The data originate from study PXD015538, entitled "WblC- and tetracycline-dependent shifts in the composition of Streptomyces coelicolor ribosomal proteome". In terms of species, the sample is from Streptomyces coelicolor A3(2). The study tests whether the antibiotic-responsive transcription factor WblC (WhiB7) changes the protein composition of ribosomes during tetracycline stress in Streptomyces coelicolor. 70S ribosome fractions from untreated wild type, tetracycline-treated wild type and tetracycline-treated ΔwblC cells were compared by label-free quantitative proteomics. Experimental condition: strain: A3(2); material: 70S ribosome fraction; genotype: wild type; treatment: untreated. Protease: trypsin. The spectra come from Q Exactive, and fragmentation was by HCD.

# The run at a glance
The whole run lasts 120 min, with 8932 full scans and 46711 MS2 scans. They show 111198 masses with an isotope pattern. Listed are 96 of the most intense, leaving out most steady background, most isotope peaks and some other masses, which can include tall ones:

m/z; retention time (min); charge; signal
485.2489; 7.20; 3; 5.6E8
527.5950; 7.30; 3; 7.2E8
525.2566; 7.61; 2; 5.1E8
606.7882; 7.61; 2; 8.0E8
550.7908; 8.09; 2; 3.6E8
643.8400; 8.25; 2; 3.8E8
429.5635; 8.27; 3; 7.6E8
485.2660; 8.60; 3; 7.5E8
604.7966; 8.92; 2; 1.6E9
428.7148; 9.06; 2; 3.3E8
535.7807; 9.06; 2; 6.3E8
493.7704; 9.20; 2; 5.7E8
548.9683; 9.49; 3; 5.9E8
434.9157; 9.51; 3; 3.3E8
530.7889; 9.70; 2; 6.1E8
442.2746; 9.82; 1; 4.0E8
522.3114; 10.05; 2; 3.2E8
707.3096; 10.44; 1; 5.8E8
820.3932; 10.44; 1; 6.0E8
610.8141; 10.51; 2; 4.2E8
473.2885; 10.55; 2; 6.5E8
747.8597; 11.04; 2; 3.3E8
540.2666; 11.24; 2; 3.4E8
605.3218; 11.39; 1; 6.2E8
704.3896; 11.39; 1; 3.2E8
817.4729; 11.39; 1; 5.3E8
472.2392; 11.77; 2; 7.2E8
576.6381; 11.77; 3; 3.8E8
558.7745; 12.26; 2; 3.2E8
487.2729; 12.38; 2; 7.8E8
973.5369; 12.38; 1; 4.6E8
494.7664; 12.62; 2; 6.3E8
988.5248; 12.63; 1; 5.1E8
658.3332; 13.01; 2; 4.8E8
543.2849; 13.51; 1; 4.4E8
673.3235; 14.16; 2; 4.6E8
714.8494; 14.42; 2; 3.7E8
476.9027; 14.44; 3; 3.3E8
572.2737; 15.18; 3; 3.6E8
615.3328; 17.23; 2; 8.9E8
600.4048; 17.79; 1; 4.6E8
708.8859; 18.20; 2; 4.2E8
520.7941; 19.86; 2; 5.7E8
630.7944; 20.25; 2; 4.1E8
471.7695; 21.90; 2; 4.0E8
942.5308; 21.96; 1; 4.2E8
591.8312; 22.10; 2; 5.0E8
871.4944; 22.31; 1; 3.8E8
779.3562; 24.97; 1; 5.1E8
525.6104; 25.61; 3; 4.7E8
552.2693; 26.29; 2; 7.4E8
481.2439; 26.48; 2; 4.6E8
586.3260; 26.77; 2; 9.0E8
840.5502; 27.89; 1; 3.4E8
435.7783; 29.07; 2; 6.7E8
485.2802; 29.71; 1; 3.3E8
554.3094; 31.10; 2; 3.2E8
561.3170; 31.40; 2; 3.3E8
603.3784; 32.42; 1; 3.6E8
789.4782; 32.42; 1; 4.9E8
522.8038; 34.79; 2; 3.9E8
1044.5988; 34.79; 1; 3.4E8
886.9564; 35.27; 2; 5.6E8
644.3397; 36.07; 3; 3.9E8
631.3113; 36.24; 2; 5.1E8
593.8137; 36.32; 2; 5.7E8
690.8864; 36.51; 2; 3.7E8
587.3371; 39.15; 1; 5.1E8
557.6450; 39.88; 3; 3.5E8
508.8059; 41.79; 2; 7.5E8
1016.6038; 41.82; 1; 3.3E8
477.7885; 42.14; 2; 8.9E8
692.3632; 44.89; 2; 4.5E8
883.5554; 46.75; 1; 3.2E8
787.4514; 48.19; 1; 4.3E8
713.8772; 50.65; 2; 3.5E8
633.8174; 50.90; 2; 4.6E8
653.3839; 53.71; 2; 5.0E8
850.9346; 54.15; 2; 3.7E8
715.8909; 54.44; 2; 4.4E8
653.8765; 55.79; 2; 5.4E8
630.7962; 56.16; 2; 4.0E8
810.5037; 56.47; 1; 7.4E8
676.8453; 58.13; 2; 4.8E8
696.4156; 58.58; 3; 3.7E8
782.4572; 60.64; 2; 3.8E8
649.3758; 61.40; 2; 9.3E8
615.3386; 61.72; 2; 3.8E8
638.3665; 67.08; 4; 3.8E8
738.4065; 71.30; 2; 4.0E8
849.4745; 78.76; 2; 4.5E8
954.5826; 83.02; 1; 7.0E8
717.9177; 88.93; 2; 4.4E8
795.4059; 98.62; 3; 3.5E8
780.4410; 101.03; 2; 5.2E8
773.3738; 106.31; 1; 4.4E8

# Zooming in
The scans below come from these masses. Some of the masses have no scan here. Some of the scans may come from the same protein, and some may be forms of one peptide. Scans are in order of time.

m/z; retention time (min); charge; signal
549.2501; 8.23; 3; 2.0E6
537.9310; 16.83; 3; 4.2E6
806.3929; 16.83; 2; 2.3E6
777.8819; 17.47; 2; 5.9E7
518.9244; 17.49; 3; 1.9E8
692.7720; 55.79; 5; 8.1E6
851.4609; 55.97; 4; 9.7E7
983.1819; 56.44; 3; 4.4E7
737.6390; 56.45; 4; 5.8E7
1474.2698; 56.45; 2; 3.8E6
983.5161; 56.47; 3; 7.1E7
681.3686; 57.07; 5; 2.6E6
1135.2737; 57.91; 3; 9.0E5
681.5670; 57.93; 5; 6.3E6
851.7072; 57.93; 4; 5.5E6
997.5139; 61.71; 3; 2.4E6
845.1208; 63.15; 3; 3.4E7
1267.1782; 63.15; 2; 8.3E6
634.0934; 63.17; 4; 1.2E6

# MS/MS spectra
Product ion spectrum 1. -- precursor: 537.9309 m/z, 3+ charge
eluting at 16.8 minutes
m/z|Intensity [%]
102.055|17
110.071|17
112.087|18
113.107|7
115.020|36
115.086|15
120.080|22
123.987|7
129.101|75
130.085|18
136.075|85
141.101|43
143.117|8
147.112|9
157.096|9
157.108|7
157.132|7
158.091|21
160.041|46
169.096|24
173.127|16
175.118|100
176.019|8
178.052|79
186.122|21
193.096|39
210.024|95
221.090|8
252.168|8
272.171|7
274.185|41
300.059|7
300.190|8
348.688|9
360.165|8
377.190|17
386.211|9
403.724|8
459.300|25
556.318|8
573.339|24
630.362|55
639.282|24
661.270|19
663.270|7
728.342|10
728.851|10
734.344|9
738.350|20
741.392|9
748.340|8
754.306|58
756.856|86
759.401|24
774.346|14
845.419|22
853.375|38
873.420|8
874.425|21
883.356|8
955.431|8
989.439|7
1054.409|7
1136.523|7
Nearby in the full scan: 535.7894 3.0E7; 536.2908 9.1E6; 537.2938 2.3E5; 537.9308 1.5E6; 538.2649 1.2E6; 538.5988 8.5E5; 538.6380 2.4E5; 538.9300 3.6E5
Best hit: VGYRFDDEGNK(+57.02)VR (confidence 0.90)
Protein: Large ribosomal subunit protein uL24 (rplX, Q9L0C9)
Peaks accounted for: 102.055 Imm-E, 112.087 Imm-R-NH3, 120.080 Imm-F, 129.101 a2, 136.075 Imm-Y, 157.096 b2, 157.108 y1-H2O, 158.091 y1-NH3, 175.118 y1, 193.096 internal GY-CO, 221.090 internal GY, 274.185 y2, 377.190 internal GYR, 459.300 y3, 556.318 y4-NH3, 573.339 y4, 630.362 y5, 728.342 y11++, 738.350 b6, 741.392 y6-H2O, 748.340 y12-NH3++, 756.856 y12++, 759.401 y6, 853.375 b7, 874.425 y7, 1136.523 y9

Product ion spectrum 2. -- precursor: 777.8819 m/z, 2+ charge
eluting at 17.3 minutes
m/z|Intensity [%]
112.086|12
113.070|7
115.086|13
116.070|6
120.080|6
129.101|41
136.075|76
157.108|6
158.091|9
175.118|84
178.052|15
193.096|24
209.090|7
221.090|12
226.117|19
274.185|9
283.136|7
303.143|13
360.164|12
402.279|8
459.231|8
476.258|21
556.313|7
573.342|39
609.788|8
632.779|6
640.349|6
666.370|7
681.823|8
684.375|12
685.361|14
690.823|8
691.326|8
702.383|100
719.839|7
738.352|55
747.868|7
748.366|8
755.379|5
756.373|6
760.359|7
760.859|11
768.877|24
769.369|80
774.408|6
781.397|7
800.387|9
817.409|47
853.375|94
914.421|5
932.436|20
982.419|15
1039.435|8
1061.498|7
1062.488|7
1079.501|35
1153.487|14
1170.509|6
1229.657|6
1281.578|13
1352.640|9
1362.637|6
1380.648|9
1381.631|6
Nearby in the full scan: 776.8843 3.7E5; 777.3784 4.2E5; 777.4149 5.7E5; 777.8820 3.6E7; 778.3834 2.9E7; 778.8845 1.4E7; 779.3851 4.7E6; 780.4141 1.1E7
Against scan 1, this peptide measures about 57.02 Da lighter. Recurring here: scan 1's b6, b7, y1 and y2. Moved by the same mass: that scan's y3 to 402.279, y5 to 573.342, y6 to 702.383, y7 to 817.409, y9 to 1079.501.
Best hit: VGYRFDDEGNKVR (confidence 0.99)
Protein: Large ribosomal subunit protein uL24 (rplX, Q9L0C9)
Peaks accounted for: 112.086 Imm-R-NH3, 120.080 Imm-F, 129.101 a2, 136.075 Imm-Y, 157.108 y1-H2O, 158.091 y1-NH3, 175.118 y1, 193.096 internal GY-CO, 221.090 internal GY, 274.185 y2, 402.279 y3, 459.231 b4-NH3, 476.258 b4, 556.313 y5-NH3, 573.342 y5, 609.788 y10-NH3++, 632.779 b11-NH3++, 681.823 b12-H2O++, 684.375 y6-H2O, 685.361 y6-NH3, 690.823 b12++, 691.326 y11-NH3++, 702.383 y6, 719.839 y12-NH3++, 738.352 b6, 768.877 p-H2O++, 769.369 p-NH3++, 800.387 y7-NH3, 817.409 y7, 853.375 b7, 914.421 y8-H2O, 932.436 y8, 982.419 b8, 1039.435 b9, 1061.498 y9-H2O, 1079.501 y9, 1153.487 b10, 1281.578 b11, 1352.640 a12, 1362.637 b12-H2O, 1380.648 b12, 1381.631 y11-NH3

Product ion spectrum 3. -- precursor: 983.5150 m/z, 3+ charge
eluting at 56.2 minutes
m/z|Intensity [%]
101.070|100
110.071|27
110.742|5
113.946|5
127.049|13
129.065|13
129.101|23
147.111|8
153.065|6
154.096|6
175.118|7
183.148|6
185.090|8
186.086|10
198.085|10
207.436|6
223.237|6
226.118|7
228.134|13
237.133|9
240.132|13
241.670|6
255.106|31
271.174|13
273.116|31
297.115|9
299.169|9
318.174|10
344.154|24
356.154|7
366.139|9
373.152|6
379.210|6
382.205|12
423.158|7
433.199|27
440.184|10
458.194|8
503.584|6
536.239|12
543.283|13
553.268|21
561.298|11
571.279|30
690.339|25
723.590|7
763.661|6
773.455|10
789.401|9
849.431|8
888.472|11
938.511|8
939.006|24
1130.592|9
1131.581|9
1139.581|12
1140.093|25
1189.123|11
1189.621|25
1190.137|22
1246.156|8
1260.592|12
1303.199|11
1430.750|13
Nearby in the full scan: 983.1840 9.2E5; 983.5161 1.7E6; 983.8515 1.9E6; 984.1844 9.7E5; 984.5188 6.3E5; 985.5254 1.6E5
Best hit: GSQAGGIVTTEAPIHVSNVQ(+0.98)LVVEKDGNK (confidence 0.85); alternatively GSQAGGIVTTEAPIHVSN(+0.98)VQLVVEKDGNK (confidence 0.10)
Protein: Large ribosomal subunit protein uL24 (rplX, Q9L0C9)
Fragments explained for the first candidate: 101.070 Imm-Q, 110.071 Imm-H, 127.049 b2-H2O, 129.065 internal AG, 129.101 y1-H2O, 147.111 y1, 186.086 internal AGG, 228.134 internal GGI, 237.133 internal HV, 255.106 b3-H2O, 273.116 b3, 299.169 internal AGGI, 318.174 y3, 344.154 b4, 433.199 y4, 440.184 b6-H2O, 458.194 b6, 543.283 y5-H2O, 553.268 b7-H2O, 561.298 y5, 571.279 b7, 690.339 y6, 789.401 y7, 888.472 y8, 939.006 y17++, 1130.592 y10, 1131.581 y21-NH3++, 1140.093 y21++, 1189.621 y22++, 1246.156 y23++, 1303.199 y25++, 1430.750 y13

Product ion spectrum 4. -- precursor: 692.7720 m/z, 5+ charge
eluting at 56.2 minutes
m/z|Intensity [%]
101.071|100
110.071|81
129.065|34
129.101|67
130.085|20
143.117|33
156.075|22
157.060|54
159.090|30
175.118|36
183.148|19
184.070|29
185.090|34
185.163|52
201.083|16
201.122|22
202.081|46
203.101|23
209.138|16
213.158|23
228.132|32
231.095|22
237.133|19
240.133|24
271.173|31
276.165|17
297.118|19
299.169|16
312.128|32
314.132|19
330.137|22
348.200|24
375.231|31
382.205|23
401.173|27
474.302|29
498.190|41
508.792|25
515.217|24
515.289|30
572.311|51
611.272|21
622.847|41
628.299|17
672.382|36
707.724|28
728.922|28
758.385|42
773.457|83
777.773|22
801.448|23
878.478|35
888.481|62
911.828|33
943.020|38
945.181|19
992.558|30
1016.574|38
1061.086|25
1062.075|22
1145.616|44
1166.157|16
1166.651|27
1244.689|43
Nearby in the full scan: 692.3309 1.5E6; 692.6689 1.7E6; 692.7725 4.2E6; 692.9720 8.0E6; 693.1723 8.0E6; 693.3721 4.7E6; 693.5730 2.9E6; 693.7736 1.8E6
Best hit: (+57.02)-GSQAGGIVTTEAPIHVSNVQLVVEKDGNKVVTR (confidence 0.70)
Protein: Large ribosomal subunit protein uL24 (rplX, Q9L0C9), if the peptide is right
Peaks accounted for: 101.071 Imm-Q, 110.071 Imm-H, 129.065 internal AG, 175.118 y1, 184.070 b2-H2O, 185.090 internal TT-H2O, 185.163 internal IV-CO, 201.122 internal VT, 202.081 b2, 203.101 internal TT, 209.138 internal HV-CO, 213.158 internal IV, 228.132 internal VQ, 231.095 internal TE, 237.133 internal HV, 276.165 y2, 299.169 internal AGGI, 312.128 b3-H2O, 330.137 b3, 348.200 internal PIH, 375.231 y3, 401.173 b4, 474.302 y4, 498.190 b6-NH3, 508.792 y9++, 515.217 b6, 611.272 b7-NH3, 622.847 y11++, 628.299 b7, 672.382 y12++, 707.724 y19+++, 728.922 y13++, 773.457 y7, 777.773 y21+++, 801.448 y22+++, 888.481 y8, 911.828 y25+++, 943.020 y17++, 992.558 y18++, 1016.574 y9, 1061.086 y19++, 1145.616 y10, 1166.157 y21++, 1166.651 y21++ isotope, 1244.689 y11

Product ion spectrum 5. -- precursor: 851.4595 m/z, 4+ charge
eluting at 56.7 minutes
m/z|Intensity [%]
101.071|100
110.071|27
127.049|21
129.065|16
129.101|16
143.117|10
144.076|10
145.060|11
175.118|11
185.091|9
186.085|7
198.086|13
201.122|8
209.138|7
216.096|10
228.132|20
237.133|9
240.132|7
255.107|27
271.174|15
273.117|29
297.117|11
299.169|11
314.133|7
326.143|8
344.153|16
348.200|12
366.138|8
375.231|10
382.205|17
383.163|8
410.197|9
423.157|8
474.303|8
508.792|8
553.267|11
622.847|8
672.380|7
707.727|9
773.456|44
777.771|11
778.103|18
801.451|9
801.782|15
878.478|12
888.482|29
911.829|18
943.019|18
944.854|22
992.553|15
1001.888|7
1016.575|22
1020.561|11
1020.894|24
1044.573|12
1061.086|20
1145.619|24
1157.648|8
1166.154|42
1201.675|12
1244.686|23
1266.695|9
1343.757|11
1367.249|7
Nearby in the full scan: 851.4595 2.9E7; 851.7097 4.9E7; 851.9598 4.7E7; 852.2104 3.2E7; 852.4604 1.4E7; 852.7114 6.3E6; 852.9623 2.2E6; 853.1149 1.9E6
Compared with scan 3, the neutral mass is about 454.29 Da heavier. Recurring here: that scan's b3 and b4. Shifted by that mass, divided by the ion's charge: scan 3's y17++ to 1166.154 (y21++ here), y21++ to 1367.249 (y25++ here).
Best hit: GSQAGGIVTTEAPIHVSNVQLVVEKDGNKVVTR (confidence 0.99)
Protein: Large ribosomal subunit protein uL24 (rplX, Q9L0C9)
Peaks accounted for: 101.071 Imm-Q, 110.071 Imm-H, 127.049 b2-H2O, 129.065 internal AG, 145.060 b2, 175.118 y1, 186.085 internal AGG, 198.086 internal SQ-H2O, 201.122 internal VT, 209.138 internal HV-CO, 216.096 internal SQ, 228.132 internal VQ, 237.133 internal HV, 255.107 b3-H2O, 273.117 b3, 299.169 internal AGGI, 326.143 b4-H2O, 344.153 b4, 348.200 internal PIH, 375.231 y3, 383.163 b5-H2O, 474.303 y4, 508.792 y9++, 553.267 b7-H2O, 622.847 y11++, 672.380 y12++, 707.727 y19+++, 773.456 y7, 777.771 y21+++, 778.103 y21+++ isotope, 801.451 y22+++, 801.782 y22+++ isotope, 888.482 y8, 911.829 y25+++, 943.019 y17++, 944.854 y26+++, 992.553 y18++, 1016.575 y9, 1020.561 y29+++, 1020.894 y29+++ isotope, 1061.086 y19++, 1145.619 y10, 1157.648 y21-NH3++, 1166.154 y21++, 1201.675 y22++, 1244.686 y11, 1343.757 y12, 1367.249 y25++

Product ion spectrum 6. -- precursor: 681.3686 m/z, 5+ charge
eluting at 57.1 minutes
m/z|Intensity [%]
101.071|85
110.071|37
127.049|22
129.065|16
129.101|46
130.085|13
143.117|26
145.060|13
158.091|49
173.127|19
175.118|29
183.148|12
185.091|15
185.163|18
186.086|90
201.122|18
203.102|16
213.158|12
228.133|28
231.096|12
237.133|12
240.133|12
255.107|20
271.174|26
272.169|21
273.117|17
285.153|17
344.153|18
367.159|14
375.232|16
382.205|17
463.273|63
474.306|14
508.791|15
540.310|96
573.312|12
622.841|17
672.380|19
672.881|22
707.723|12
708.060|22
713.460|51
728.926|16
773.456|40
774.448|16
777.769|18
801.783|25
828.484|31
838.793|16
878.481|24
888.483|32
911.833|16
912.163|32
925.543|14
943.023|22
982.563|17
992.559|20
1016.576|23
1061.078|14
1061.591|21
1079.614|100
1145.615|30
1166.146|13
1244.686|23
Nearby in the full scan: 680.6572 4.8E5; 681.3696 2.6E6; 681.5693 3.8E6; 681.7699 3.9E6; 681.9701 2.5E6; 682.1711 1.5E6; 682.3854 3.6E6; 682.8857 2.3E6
The same neutral mass as scan 5, at another charge and at about the same time. The peaks in common include that scan's y12++, y17++, y18++, y19++, y19+++, y21++, y21+++ and y25+++.
Best hit: GSQAGGIVTTEAPIHVSNVQLVVEKDGNKVVTR (confidence 0.99)
Protein: Large ribosomal subunit protein uL24 (rplX, Q9L0C9)
Peaks accounted for: 101.071 Imm-Q, 110.071 Imm-H, 127.049 b2-H2O, 145.060 b2, 158.091 y1-NH3, 175.118 y1, 186.086 internal AGG, 228.133 internal GGI, 255.107 b3-H2O, 273.117 b3, 344.153 b4, 375.232 y3, 474.306 y4, 508.791 y9++, 573.312 y10++, 622.841 y11++, 672.380 y12++, 672.881 y12++ isotope, 707.723 y19+++, 708.060 y19+++ isotope, 728.926 y13++, 773.456 y7, 777.769 y21+++, 888.483 y8, 911.833 y25+++, 912.163 y25+++ isotope, 943.023 y17++, 992.559 y18++, 1016.576 y9, 1061.078 y19++, 1145.615 y10, 1166.146 y21++, 1244.686 y11

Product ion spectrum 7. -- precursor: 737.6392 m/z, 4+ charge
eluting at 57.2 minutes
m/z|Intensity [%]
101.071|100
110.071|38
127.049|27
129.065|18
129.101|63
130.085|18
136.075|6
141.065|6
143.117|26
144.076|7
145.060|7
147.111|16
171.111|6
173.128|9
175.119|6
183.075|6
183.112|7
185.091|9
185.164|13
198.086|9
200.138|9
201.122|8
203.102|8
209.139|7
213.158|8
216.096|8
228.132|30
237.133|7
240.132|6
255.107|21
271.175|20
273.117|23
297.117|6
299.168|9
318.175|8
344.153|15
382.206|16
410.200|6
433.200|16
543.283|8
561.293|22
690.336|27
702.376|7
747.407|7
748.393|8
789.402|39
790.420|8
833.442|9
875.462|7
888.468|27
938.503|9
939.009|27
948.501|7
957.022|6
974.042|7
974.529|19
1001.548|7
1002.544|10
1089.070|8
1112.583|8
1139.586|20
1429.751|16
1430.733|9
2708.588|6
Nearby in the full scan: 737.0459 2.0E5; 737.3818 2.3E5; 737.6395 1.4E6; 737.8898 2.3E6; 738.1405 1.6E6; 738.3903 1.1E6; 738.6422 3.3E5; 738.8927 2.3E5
Against scan 3, this peptide measures about 1.00 Da lighter. Shared peaks include scan 3's b4, y1, y3, y4, y5, y6, y7 and y8. Shifted by that mass, divided by the ion's charge: that scan's y13 to 1429.751, y17++ to 938.503, y21++ to 1139.586.
Best hit: GSQAGGIVTTEAPIHVSNVQLVVEKDGNK (confidence 0.99)
Protein: Large ribosomal subunit protein uL24 (rplX, Q9L0C9)
Peaks accounted for: 101.071 Imm-Q, 110.071 Imm-H, 127.049 b2-H2O, 129.065 internal AG, 129.101 y1-H2O, 130.085 y1-NH3, 143.117 internal GI-CO, 145.060 b2, 147.111 y1, 171.111 internal GI, 173.128 internal VT-CO, 183.112 internal VT-H2O, 185.091 internal TT-H2O, 185.164 internal IV-CO, 198.086 internal SQ-H2O, 200.138 internal VQ-CO, 201.122 internal VT, 203.102 internal TT, 209.139 internal HV-CO, 213.158 internal IV, 216.096 internal SQ, 228.132 internal VQ, 237.133 internal HV, 255.107 b3-H2O, 273.117 b3, 299.168 internal AGGI, 318.175 y3, 344.153 b4, 433.200 y4, 543.283 y5-H2O, 561.293 y5, 690.336 y6, 789.402 y7, 833.442 y15++, 888.468 y8, 938.503 y17++, 1001.548 y9, 1089.070 y20++, 1112.583 y10-NH3, 1139.586 y21++, 1429.751 y13

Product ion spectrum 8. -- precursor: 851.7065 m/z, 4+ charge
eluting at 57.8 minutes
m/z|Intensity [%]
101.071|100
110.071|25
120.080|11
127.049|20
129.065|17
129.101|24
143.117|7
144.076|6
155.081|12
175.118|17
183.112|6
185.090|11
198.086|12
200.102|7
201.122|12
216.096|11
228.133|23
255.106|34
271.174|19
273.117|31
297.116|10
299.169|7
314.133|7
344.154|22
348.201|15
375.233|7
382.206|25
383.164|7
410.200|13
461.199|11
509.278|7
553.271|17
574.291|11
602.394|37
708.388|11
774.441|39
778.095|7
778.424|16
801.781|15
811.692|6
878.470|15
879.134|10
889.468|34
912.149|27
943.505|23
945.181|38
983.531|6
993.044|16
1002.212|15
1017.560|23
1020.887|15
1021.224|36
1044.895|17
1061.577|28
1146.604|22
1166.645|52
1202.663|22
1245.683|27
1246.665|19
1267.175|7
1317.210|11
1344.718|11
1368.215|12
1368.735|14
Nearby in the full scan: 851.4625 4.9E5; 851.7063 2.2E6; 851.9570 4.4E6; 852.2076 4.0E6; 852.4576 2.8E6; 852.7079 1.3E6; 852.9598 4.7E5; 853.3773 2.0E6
Against scan 5, the neutral mass is about 0.99 Da heavier. Recurring here: scan 5's b3, b4, y1 and y3. Shifted by that mass, divided by the ion's charge: scan 5's y7 to 774.441, y8 to 889.468, y9 to 1017.560, y10 to 1146.604, y18++ to 993.044.
Best hit: GSQAGGIVTTEAPIHVSNVQLVVEKDGN(+0.98)KVVTR (confidence 0.98)
Protein: Large ribosomal subunit protein uL24 (rplX, Q9L0C9)
Peaks accounted for: 101.071 Imm-Q, 110.071 Imm-H, 127.049 b2-H2O, 129.065 internal AG, 175.118 y1, 183.112 internal VT-H2O, 198.086 internal SQ-H2O, 200.102 internal QA, 201.122 internal VT, 216.096 internal SQ, 228.133 internal VQ, 255.106 b3-H2O, 273.117 b3, 299.169 internal AGGI, 344.154 b4, 348.201 internal PIH, 375.233 y3, 383.164 b5-H2O, 553.271 b7-H2O, 602.394 y5, 774.441 y7, 778.095 y21+++, 778.424 y21+++ isotope, 801.781 y22+++, 878.470 y24+++, 889.468 y8, 912.149 y25+++, 945.181 y26+++, 993.044 y18++, 1017.560 y9, 1020.887 y29+++, 1021.224 y29+++ isotope, 1061.577 y19++, 1146.604 y10, 1166.645 y21++, 1317.210 y24++

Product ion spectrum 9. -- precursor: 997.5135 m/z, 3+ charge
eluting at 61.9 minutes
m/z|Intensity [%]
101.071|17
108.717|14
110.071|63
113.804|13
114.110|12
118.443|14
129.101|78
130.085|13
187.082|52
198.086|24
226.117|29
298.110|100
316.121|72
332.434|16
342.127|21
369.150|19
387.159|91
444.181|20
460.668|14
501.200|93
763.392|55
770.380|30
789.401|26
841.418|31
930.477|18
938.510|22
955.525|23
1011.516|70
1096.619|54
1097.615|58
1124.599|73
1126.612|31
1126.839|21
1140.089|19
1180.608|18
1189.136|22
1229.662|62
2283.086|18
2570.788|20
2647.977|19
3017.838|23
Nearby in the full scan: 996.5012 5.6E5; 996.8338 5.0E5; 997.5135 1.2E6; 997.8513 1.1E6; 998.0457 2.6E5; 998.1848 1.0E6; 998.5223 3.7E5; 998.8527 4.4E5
Best hit: (+43.01)-GSQAGGIVTTEAPIHVSNVQLVVEKDGNK (confidence 0.40)
Protein: Large ribosomal subunit protein uL24 (rplX, Q9L0C9), if the peptide is right
Peaks accounted for: 101.071 Imm-Q, 110.071 Imm-H, 129.101 y1-H2O, 130.085 y1-NH3, 298.110 b3-H2O, 316.121 b3, 369.150 b4-H2O, 387.159 b4, 444.181 b5, 501.200 b6, 789.401 y7, 938.510 y17++, 1180.608 y22-NH3++, 1189.136 y22++

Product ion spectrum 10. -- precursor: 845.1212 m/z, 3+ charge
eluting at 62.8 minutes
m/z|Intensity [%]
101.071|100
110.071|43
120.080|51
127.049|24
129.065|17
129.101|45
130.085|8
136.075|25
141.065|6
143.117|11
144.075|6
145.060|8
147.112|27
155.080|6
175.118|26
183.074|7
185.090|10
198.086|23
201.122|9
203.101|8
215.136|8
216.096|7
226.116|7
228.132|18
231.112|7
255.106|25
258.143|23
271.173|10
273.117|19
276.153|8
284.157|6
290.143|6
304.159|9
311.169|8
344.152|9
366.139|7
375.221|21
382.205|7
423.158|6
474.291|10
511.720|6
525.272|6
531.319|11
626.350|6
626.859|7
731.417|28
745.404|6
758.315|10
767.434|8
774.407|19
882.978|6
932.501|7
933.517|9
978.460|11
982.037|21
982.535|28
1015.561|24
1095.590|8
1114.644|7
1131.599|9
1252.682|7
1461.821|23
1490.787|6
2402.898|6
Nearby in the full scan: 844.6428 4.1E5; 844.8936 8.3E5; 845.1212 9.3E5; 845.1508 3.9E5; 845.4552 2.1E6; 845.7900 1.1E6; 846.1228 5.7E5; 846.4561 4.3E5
Relative to scan 7, the neutral mass is about 414.19 Da lighter. Recurring here: scan 7's b2, b3, b4 and y1. Shifted by that mass, divided by the ion's charge: scan 7's y6 to 276.153 (y2 here), y7 to 375.221 (y3 here), y8 to 474.291 (y4 here), y13 to 1015.561 (y9 here), y15++ to 626.350 (y11++ here).
Best hit: GSQAGGIVTTEAPIHVSNVQLVVEK (confidence 0.99)
Protein: Large ribosomal subunit protein uL24 (rplX, Q9L0C9)
Peaks accounted for: 101.071 Imm-Q, 110.071 Imm-H, 127.049 b2-H2O, 129.101 y1-H2O, 130.085 y1-NH3, 145.060 b2, 147.112 y1, 228.132 internal GGI, 255.106 b3-H2O, 258.143 y2-H2O, 273.117 b3, 276.153 y2, 344.152 b4, 375.221 y3, 474.291 y4, 626.350 y11++, 731.417 y13++, 932.501 y17++, 982.037 y18++, 982.535 y18++ isotope, 1015.561 y9, 1095.590 y21++, 1114.644 y10, 1461.821 y13

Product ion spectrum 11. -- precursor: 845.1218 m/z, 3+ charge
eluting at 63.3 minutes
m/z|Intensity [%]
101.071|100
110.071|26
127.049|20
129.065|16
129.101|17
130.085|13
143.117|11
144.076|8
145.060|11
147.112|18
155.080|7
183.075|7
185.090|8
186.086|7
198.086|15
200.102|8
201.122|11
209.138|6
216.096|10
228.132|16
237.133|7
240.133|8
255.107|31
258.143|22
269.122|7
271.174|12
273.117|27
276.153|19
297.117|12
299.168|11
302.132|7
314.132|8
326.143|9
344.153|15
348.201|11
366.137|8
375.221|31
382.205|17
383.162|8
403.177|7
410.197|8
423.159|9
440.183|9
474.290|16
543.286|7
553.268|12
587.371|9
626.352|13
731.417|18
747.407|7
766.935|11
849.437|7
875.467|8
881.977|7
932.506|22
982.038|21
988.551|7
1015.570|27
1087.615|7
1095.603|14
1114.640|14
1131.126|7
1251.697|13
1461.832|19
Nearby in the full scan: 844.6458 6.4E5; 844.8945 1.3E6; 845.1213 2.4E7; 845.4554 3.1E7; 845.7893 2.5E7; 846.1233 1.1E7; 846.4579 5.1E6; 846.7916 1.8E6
Same precursor as scan 10. Shared peaks include that scan's y9, y10, y11++, y13, y13++, y17++, y18++ and y21++.
Best hit: GSQAGGIVTTEAPIHVSNVQLVVEK (confidence 0.99)
Protein: Large ribosomal subunit protein uL24 (rplX, Q9L0C9)
Peaks accounted for: 101.071 Imm-Q, 110.071 Imm-H, 127.049 b2-H2O, 129.065 internal AG, 129.101 y1-H2O, 130.085 y1-NH3, 145.060 b2, 147.112 y1, 186.086 internal AGG, 198.086 internal SQ-H2O, 200.102 internal QA, 201.122 internal VT, 209.138 internal HV-CO, 216.096 internal SQ, 228.132 internal VQ, 237.133 internal HV, 255.107 b3-H2O, 258.143 y2-H2O, 273.117 b3, 276.153 y2, 299.168 internal AGGI, 302.132 internal TEA, 326.143 b4-H2O, 344.153 b4, 348.201 internal PIH, 375.221 y3, 383.162 b5-H2O, 403.177 internal TTEA, 440.183 b6-H2O, 474.290 y4, 553.268 b7-H2O, 587.371 y5, 626.352 y11++, 731.417 y13++, 766.935 y14++, 881.977 y16++, 932.506 y17++, 982.038 y18++, 1015.570 y9, 1095.603 y21++, 1114.640 y10, 1131.126 y22++, 1251.697 y11, 1461.832 y13

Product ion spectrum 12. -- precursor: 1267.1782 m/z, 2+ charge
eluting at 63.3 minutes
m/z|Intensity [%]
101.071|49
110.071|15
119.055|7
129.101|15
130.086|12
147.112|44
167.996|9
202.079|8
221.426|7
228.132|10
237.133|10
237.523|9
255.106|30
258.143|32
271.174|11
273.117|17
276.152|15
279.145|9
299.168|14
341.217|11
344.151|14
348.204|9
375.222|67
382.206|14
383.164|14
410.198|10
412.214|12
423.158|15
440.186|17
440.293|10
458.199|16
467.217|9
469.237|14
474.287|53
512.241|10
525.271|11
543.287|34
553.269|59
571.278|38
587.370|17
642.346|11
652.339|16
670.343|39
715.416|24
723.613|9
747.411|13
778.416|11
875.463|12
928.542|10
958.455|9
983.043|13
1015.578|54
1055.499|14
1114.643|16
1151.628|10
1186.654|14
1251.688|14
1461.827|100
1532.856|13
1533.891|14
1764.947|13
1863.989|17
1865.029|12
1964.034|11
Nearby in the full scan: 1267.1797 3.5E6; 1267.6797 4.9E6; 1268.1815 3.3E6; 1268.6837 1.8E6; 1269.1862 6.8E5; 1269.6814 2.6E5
The same neutral mass as scan 10, at another charge. Recurring here: scan 10's b4, y1, y2, y3, y4, y9, y10 and y13.
Best hit: GSQAGGIVTTEAPIHVSNVQLVVEK (confidence 0.99)
Protein: Large ribosomal subunit protein uL24 (rplX, Q9L0C9)
Peaks accounted for: 101.071 Imm-Q, 110.071 Imm-H, 129.101 y1-H2O, 130.086 y1-NH3, 147.112 y1, 202.079 internal SN, 228.132 internal VQ, 237.133 internal HV, 255.106 b3-H2O, 258.143 y2-H2O, 273.117 b3, 276.152 y2, 299.168 internal AGGI, 341.217 internal VQL, 344.151 b4, 375.222 y3, 383.164 b5-H2O, 440.186 b6-H2O, 458.199 b6, 474.287 y4, 543.287 a7, 553.269 b7-H2O, 571.278 b7, 587.370 y5, 642.346 a8, 652.339 b8-H2O, 670.343 b8, 715.416 y6, 928.542 y8, 1015.578 y9, 1055.499 b12-NH3, 1114.643 y10, 1186.654 y23-NH3++, 1251.688 y11, 1461.827 y13, 1532.856 y14, 1863.989 y17

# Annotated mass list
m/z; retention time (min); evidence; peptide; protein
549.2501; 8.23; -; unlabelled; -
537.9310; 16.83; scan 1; VGYRFDDEGNK(+57.02)VR; rplX
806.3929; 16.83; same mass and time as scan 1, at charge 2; VGYRFDDEGNK(+57.02)VR; rplX
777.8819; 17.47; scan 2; VGYRFDDEGNKVR; rplX
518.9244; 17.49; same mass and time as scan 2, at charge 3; VGYRFDDEGNKVR; rplX
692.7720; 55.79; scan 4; (+57.02)-GSQAGGIVTTEAPIHVSNVQLVVEKDGNKVVTR (uncertain); rplX, if the peptide is right
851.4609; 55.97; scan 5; GSQAGGIVTTEAPIHVSNVQLVVEKDGNKVVTR; rplX
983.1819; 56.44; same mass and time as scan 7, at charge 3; GSQAGGIVTTEAPIHVSNVQLVVEKDGNK; rplX
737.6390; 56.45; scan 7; GSQAGGIVTTEAPIHVSNVQLVVEKDGNK; rplX
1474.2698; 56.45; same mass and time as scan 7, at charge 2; GSQAGGIVTTEAPIHVSNVQLVVEKDGNK; rplX
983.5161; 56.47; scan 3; GSQAGGIVTTEAPIHVSNVQ(+0.98)LVVEKDGNK (site uncertain); rplX
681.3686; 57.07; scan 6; GSQAGGIVTTEAPIHVSNVQLVVEKDGNKVVTR; rplX
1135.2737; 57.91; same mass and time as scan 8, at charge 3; GSQAGGIVTTEAPIHVSNVQLVVEKDGN(+0.98)KVVTR; rplX
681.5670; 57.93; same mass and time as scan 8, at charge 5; GSQAGGIVTTEAPIHVSNVQLVVEKDGN(+0.98)KVVTR; rplX
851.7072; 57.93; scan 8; GSQAGGIVTTEAPIHVSNVQLVVEKDGN(+0.98)KVVTR; rplX
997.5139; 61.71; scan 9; (+43.01)-GSQAGGIVTTEAPIHVSNVQLVVEKDGNK (only a guess); rplX, if the peptide is right
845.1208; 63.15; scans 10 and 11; GSQAGGIVTTEAPIHVSNVQLVVEK; rplX
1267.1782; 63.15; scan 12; GSQAGGIVTTEAPIHVSNVQLVVEK; rplX
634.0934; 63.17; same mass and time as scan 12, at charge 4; GSQAGGIVTTEAPIHVSNVQLVVEK; rplX

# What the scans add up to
- Scans 1, 2, 3, 5, 6, 7, 8, 10, 11 and 12: 4 peptides of Large ribosomal subunit protein uL24 (rplX, Q9L0C9). These scans cover residues 53-98 of its 107 residues. Scans 4 and 9 may belong here too.